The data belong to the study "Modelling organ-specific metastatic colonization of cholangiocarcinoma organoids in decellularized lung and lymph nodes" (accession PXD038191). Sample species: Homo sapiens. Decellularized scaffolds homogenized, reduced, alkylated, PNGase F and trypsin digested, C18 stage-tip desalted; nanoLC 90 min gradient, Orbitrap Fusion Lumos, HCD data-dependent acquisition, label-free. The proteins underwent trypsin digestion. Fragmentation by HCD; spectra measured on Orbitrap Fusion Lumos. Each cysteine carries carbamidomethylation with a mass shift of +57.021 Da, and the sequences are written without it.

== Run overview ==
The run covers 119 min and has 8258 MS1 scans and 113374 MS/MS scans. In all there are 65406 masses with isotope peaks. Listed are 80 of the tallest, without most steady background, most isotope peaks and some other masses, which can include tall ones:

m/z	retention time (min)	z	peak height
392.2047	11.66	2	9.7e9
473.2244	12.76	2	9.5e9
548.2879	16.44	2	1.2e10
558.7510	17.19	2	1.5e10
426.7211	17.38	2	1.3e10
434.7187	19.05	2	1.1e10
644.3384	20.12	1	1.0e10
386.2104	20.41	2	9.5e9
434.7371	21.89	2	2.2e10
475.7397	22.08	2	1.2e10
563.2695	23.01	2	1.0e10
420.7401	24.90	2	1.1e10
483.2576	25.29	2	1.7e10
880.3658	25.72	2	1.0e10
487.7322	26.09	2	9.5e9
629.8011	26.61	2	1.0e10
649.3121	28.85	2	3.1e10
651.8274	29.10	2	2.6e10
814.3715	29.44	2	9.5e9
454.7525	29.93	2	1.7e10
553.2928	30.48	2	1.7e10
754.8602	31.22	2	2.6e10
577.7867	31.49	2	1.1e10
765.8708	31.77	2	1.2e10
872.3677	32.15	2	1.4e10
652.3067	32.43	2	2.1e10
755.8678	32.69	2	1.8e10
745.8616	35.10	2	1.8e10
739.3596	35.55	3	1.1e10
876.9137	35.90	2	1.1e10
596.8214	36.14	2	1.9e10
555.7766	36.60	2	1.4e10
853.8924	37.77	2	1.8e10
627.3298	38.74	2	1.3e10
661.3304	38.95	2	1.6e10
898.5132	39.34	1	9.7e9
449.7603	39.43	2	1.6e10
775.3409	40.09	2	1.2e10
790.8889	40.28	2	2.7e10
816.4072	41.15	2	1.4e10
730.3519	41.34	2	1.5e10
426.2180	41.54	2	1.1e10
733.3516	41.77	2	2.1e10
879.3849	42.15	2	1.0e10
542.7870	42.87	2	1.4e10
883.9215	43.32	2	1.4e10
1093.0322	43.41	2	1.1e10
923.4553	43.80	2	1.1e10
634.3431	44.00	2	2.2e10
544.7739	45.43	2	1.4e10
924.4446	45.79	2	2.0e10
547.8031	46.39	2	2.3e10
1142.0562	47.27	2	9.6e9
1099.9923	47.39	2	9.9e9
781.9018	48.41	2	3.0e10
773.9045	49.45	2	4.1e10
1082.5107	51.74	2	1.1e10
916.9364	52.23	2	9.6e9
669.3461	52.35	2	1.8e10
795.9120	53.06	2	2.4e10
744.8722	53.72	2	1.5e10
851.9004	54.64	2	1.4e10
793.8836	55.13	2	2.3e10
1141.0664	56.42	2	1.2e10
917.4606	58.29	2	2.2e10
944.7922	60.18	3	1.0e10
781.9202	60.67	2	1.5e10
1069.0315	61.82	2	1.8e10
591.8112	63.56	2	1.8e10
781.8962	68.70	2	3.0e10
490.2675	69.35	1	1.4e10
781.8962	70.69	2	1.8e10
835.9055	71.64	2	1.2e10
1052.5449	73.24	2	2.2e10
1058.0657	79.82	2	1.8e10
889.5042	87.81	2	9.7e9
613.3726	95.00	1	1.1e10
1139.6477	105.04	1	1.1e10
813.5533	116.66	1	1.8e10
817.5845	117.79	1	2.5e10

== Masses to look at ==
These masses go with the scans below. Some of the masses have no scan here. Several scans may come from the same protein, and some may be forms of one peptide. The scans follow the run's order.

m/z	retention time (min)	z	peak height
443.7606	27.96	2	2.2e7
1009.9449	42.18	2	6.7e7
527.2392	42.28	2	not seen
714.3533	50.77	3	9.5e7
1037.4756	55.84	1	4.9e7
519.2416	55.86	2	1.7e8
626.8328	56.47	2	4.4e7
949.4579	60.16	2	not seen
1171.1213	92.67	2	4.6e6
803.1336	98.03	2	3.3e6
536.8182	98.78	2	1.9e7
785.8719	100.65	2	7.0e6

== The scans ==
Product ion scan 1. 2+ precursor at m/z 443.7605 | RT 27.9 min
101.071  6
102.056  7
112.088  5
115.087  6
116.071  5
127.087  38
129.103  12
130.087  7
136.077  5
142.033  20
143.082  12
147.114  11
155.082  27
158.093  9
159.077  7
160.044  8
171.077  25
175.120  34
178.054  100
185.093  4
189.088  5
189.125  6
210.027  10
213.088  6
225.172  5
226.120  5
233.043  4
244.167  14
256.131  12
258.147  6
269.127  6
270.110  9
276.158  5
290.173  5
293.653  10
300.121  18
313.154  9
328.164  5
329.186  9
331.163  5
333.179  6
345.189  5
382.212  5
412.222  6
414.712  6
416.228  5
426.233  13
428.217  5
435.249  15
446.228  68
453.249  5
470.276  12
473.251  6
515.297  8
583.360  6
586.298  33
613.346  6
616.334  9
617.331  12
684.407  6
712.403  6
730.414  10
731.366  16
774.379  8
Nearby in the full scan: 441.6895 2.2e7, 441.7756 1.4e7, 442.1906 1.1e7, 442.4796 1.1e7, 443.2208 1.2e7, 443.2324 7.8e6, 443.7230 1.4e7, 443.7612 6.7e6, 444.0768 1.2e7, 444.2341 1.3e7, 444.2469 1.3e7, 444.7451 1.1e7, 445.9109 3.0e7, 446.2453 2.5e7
Best candidate: RLAELER
Conf.: highly likely, 90%
Source protein: EMILIN-1 (EMILIN1, Q9Y6C2) (or a close relative)
Assignments:
* 175.120 = y1
* 617.331 = y5
* 730.414 = y6
* 470.276 = b4
* 583.360 = b5
* 712.403 = b6
* 158.093 = y1-NH3
* 453.249 = b4-NH3
* 684.407 = a6
* 435.249 = precursor-NH3++
* 102.056 = imm. E
* 112.088 = imm. R-NH3

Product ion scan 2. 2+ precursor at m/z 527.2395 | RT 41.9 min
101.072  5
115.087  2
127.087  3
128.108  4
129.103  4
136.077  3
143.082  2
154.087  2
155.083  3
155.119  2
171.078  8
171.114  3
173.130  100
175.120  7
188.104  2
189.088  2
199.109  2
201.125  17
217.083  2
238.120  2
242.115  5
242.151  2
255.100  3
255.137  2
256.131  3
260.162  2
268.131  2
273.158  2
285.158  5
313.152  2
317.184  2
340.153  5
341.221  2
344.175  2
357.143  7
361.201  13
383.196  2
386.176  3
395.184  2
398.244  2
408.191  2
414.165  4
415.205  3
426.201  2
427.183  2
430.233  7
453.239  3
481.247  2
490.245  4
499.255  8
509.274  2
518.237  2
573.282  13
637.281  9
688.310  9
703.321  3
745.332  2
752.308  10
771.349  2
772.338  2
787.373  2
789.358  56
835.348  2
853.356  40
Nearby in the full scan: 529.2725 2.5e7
Best candidate: TVTDM(+15.99)EWR
Conf.: almost certain, 99%
Source protein: EMILIN-1 (EMILIN1, Q9Y6C2)
Assignments:
* 175.120 = y1
* 361.201 = y2
* 490.245 = y3
* 637.281 = y4
* 752.308 = y5
* 853.356 = y6
* 427.183 = y6++
* 201.125 = b2
* 344.175 = y2-NH3
* 573.282 = y4-CH4SO
* 688.310 = y5-CH4SO
* 789.358 = y6-CH4SO
* 835.348 = y6-H2O
* 395.184 = y6-CH4SO++
* 173.130 = a2
* 518.237 = precursor-H2O++
* 189.088 = TD-CO internal
* 217.083 = TD internal

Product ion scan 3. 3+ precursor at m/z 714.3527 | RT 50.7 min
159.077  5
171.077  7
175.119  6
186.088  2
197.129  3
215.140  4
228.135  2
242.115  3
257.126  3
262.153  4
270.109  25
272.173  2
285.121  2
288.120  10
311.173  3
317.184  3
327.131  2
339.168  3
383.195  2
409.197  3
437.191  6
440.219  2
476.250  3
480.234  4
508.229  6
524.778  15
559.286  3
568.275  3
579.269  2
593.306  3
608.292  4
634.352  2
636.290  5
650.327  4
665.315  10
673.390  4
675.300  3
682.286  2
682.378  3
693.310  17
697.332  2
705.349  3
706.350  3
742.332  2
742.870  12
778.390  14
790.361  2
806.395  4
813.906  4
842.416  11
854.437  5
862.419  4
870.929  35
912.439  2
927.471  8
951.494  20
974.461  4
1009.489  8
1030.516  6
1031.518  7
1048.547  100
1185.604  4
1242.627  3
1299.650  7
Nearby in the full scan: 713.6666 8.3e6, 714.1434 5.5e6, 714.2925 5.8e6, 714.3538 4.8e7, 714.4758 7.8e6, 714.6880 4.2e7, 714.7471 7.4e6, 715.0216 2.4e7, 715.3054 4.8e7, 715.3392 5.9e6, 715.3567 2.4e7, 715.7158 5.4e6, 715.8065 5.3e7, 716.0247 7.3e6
Best candidate: GTELGGAAGQGGHPPGYTSLASR
Conf.: almost certain, 99%
Source protein: EMILIN-1 (EMILIN1, Q9Y6C2)
Assignments:
* 175.119 = y1
* 262.153 = y2
* 634.352 = y6
* 854.437 = y8
* 951.494 = y9
* 476.250 = y9++
* 1048.547 = y10
* 524.778 = y10++
* 1185.604 = y11
* 593.306 = y11++
* 1242.627 = y12
* 1299.650 = y13
* 650.327 = y13++
* 742.870 = y15++
* 778.390 = y16++
* 813.906 = y17++
* 870.929 = y19++
* 927.471 = y20++
* 159.077 = b2
* 288.120 = b3
* 1031.518 = y10-NH3
* 705.349 = y14-H2O++
* 862.419 = y19-NH3++
* 270.109 = b3-H2O
* 383.195 = b4-H2O
* 440.219 = b5-H2O
* 568.275 = b7-H2O
* 186.088 = GQ internal
* 228.135 = LGG internal
* 257.126 = AGQ internal

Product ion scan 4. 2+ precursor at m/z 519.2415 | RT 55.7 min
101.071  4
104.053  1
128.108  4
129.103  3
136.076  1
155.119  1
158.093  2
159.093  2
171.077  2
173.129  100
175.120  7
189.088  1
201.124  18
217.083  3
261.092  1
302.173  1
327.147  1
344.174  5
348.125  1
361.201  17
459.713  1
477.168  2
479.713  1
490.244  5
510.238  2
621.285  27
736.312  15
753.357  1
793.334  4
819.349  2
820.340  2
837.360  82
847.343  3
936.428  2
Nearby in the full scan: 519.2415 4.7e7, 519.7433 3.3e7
Against scan 2, the neutral mass is about 16.00 Da lighter. The peaks in common include scan 2's b2, y1, y2 and y3. Moved by the same mass: that scan's y4 to 621.285, y5 to 736.312, y6 to 837.360.
Best candidate: TVTDMEWR
Conf.: almost certain, 99%
Source protein: EMILIN-1 (EMILIN1, Q9Y6C2)
Assignments:
* 175.120 = y1
* 361.201 = y2
* 490.244 = y3
* 621.285 = y4
* 736.312 = y5
* 837.360 = y6
* 936.428 = y7
* 201.124 = b2
* 302.173 = b3
* 158.093 = y1-NH3
* 344.174 = y2-NH3
* 819.349 = y6-H2O
* 820.340 = y6-NH3
* 459.713 = y7-H2O++
* 173.129 = a2
* 510.238 = precursor-H2O++
* 189.088 = TD-CO internal
* 217.083 = TD internal
* 261.092 = ME internal
* 348.125 = TDM internal
* 477.168 = TDME internal
* 104.053 = imm. M
* 159.093 = imm. W

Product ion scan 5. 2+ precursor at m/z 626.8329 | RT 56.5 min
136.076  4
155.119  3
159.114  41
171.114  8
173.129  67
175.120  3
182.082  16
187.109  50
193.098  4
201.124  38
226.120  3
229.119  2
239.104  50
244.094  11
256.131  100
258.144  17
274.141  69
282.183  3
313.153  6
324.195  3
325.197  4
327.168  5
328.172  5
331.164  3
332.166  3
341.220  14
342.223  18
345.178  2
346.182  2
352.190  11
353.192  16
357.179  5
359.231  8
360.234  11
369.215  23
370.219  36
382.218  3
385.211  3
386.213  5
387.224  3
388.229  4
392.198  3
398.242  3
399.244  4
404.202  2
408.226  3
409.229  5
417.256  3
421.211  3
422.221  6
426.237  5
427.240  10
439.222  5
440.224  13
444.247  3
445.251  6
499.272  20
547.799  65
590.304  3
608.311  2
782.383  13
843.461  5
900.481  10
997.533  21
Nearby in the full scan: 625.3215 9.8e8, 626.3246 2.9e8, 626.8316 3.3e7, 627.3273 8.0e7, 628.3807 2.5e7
Best candidate: SAPPGPSEELLR
Conf.: about even, 55%
Source protein: EMILIN-1 (EMILIN1, Q9Y6C2), if the peptide is right
Assignments:
* 175.120 = y1
* 843.461 = y7
* 900.481 = y8
* 997.533 = y9
* 499.272 = y9++
* 547.799 = y10++
* 256.131 = b3
* 392.198 = b5-H2O

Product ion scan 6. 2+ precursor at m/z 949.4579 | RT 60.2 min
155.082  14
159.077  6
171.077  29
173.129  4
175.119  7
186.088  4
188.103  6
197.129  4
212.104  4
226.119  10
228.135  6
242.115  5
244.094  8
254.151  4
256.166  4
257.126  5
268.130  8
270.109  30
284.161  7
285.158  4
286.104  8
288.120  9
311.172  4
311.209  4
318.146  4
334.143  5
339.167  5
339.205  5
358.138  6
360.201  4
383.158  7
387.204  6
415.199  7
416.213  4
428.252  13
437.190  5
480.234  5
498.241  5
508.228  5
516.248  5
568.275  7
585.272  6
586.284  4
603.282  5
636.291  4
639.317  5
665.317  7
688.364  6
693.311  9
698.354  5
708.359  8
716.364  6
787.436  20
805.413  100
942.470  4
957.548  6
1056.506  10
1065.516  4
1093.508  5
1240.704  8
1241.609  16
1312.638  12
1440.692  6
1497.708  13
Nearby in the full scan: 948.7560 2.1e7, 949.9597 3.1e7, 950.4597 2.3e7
Compared with scan 3, the neutral mass is about 243.14 Da lighter. The peaks in common include scan 3's b2 and b3. Moved by the same mass: that scan's y9 to 708.359 (y7 here), y10 to 805.413 (y8 here), y11 to 942.470 (y9 here), y13 to 1056.506 (y11 here).
Best candidate: GTELGGAAGQGGHPPGYTSLA
Conf.: almost certain, 99%
Source protein: EMILIN-1 (EMILIN1, Q9Y6C2)
Assignments:
* 708.359 = y7
* 805.413 = y8
* 942.470 = y9
* 1056.506 = y11
* 1312.638 = y14
* 1440.692 = y16
* 1497.708 = y17
* 159.077 = b2
* 288.120 = b3
* 586.284 = b7
* 1093.508 = b13
* 270.109 = b3-H2O
* 568.275 = b7-H2O
* 639.317 = b8-H2O
* 1065.516 = a13
* 155.082 = PG internal
* 186.088 = GQ internal
* 228.135 = LGG internal
* 257.126 = AGQ internal
* 318.146 = PGY internal
* 415.199 = PPGY internal
* 516.248 = PPGYT internal
* 603.282 = PPGYTS internal

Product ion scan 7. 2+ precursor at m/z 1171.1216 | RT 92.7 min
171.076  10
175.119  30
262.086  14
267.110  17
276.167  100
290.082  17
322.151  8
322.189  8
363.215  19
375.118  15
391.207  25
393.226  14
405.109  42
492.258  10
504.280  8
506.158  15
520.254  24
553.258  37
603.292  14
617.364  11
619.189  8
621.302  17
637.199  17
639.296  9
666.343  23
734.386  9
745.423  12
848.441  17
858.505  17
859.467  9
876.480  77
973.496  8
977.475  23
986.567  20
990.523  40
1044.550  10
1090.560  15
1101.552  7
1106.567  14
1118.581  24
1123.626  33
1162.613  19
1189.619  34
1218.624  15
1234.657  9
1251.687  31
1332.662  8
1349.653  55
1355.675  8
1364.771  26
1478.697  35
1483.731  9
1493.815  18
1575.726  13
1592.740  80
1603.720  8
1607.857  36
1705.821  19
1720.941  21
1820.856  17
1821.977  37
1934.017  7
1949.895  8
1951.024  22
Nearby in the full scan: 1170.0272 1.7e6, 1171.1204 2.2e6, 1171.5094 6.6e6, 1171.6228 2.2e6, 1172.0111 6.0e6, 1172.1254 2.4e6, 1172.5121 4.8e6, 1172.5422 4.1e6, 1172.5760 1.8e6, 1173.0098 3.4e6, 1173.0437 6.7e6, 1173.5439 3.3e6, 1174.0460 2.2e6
Best candidate: PGVHETLNEIQHQLQLLDTR
Conf.: almost certain, 99%
Source protein: EMILIN-1 (EMILIN1, Q9Y6C2)
Assignments:
* 175.119 = y1
* 276.167 = y2
* 504.280 = y4
* 617.364 = y5
* 745.423 = y6
* 858.505 = y7
* 986.567 = y8
* 1123.626 = y9
* 1251.687 = y10
* 1364.771 = y11
* 1493.815 = y12
* 1607.857 = y13
* 1720.941 = y14
* 1821.977 = y15
* 1044.550 = y17++
* 391.207 = b4
* 520.254 = b5
* 621.302 = b6
* 734.386 = b7
* 977.475 = b9
* 1090.560 = b10
* 1218.624 = b11
* 1355.675 = b12
* 1483.731 = b13
* 1234.657 = y10-NH3
* 603.292 = b6-H2O
* 1934.017 = b17-NH3
* 363.215 = a4
* 492.258 = a5
* 1162.613 = precursor-NH3++
* 267.110 = HE internal

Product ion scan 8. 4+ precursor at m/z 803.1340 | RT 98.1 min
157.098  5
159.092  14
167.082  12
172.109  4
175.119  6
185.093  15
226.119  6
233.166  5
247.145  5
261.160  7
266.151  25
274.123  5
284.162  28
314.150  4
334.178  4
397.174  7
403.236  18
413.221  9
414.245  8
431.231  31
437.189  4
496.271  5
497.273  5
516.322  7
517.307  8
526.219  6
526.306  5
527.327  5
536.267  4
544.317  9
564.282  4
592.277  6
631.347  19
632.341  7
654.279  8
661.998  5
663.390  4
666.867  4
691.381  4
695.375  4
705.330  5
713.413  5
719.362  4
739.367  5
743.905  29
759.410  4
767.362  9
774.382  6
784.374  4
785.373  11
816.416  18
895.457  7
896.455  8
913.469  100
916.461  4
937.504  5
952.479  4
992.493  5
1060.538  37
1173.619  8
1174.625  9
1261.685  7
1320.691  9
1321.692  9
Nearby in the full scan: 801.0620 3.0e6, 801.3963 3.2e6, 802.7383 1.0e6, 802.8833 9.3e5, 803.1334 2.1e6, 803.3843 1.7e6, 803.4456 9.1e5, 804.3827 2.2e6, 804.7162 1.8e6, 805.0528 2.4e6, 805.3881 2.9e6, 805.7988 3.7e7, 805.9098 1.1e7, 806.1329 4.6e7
Best candidate: FN(+0.98)STLGPSEEQEESWPGAPGGLSHWLPAAR as its M+1 isotope
Conf.: more likely than not, 80%
Lower-ranked matches: FNSTLGPSEEQ(+0.98)EESWPGAPGGLSHWLPAAR as its M+1 isotope (less likely, 10%)
Source protein: EMILIN-1 (EMILIN1, Q9Y6C2)
Assignments for the first candidate:
* 175.119 = y1
* 414.245 = y4
* 527.327 = y5
* 713.413 = y6
* 284.162 = y7+++
* 937.504 = y8
* 1261.685 = y12
* 631.347 = y12++
* 666.867 = y13++
* 695.375 = y14++
* 743.905 = y15++
* 496.271 = y15+++
* 226.119 = PGA internal
* 159.092 = imm. W

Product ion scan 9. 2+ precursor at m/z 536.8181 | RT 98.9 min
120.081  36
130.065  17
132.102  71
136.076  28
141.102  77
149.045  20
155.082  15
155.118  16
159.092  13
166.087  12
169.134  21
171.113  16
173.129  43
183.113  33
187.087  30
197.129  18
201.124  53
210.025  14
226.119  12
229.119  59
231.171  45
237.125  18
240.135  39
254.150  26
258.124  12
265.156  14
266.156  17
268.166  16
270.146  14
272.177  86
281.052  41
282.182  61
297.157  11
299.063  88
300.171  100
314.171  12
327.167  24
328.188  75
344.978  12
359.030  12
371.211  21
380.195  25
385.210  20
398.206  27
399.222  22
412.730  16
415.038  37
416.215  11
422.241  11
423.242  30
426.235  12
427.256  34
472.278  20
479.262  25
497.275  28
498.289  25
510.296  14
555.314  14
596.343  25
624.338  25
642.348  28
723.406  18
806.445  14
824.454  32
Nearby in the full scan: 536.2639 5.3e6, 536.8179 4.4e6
Best candidate: LDVVAGSVTVL
Conf.: almost certain, 99%
Source protein: EMILIN-1 (EMILIN1, Q9Y6C2)
Assignments:
* 132.102 = y1
* 231.171 = y2
* 229.119 = b2
* 328.188 = b3
* 427.256 = b4
* 498.289 = b5
* 555.314 = b6
* 642.348 = b7
* 624.338 = b7-H2O
* 723.406 = b8-H2O
* 824.454 = b9-H2O
* 201.124 = a2
* 314.171 = DVV internal
* 385.210 = DVVA internal

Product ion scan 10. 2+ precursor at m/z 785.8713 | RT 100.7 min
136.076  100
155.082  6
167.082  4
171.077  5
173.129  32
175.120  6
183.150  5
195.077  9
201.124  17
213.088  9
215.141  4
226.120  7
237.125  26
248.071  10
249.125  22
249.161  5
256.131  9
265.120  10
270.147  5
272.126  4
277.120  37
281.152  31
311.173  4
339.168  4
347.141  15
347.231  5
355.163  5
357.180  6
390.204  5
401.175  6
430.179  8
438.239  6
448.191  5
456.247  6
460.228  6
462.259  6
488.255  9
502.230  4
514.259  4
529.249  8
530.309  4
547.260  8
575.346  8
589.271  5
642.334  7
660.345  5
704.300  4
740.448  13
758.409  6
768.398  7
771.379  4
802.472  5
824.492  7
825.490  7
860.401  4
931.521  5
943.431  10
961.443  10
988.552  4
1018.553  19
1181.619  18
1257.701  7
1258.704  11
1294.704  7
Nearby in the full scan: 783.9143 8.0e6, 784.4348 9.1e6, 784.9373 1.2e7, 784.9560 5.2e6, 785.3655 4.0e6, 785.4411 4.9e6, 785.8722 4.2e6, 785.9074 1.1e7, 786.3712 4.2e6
Best candidate: TVSCVLEDGVETYV
Conf.: highly likely, 90%
Source protein: EMILIN-1 (EMILIN1, Q9Y6C2)
Assignments:
* 281.152 = y2
* 201.124 = b2
* 448.191 = b4
* 547.260 = b5
* 660.345 = b6
* 961.443 = b9
* 270.147 = b3-H2O
* 430.179 = b4-H2O
* 529.249 = b5-H2O
* 642.334 = b6-H2O
* 771.379 = b7-H2O
* 943.431 = b9-H2O
* 173.129 = a2
* 272.126 = DGV internal
* 347.141 = VSC internal
* 460.228 = SCVL internal
* 136.076 = imm. Y

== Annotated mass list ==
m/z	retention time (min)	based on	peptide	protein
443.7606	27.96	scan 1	RLAELER	EMILIN1 (or a close relative)
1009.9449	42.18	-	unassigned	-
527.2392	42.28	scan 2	TVTDM(+15.99)EWR	EMILIN1
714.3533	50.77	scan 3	GTELGGAAGQGGHPPGYTSLASR	EMILIN1
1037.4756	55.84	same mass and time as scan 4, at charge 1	TVTDMEWR	EMILIN1
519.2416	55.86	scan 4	TVTDMEWR	EMILIN1
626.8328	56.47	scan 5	SAPPGPSEELLR (uncertain)	EMILIN1, if the peptide is right
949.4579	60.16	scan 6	GTELGGAAGQGGHPPGYTSLA	EMILIN1
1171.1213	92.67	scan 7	PGVHETLNEIQHQLQLLDTR	EMILIN1
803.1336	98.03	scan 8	FN(+0.98)STLGPSEEQEESWPGAPGGLSHWLPAAR as its M+1 isotope (uncertain)	EMILIN1
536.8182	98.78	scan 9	LDVVAGSVTVL	EMILIN1
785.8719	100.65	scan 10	TVSCVLEDGVETYV	EMILIN1

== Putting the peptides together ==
- Scans 1, 2, 3, 4, 6, 7, 8, 9 and 10: 8 peptides of EMILIN-1 (EMILIN1, Q9Y6C2). These scans cover residues 67-80, 112-119, 231-250, 361-367, 369-379, 384-406 and 414-443 of its 1016 residues. 1 of the peptides could also come from a close relative. Scan 5 may belong here too.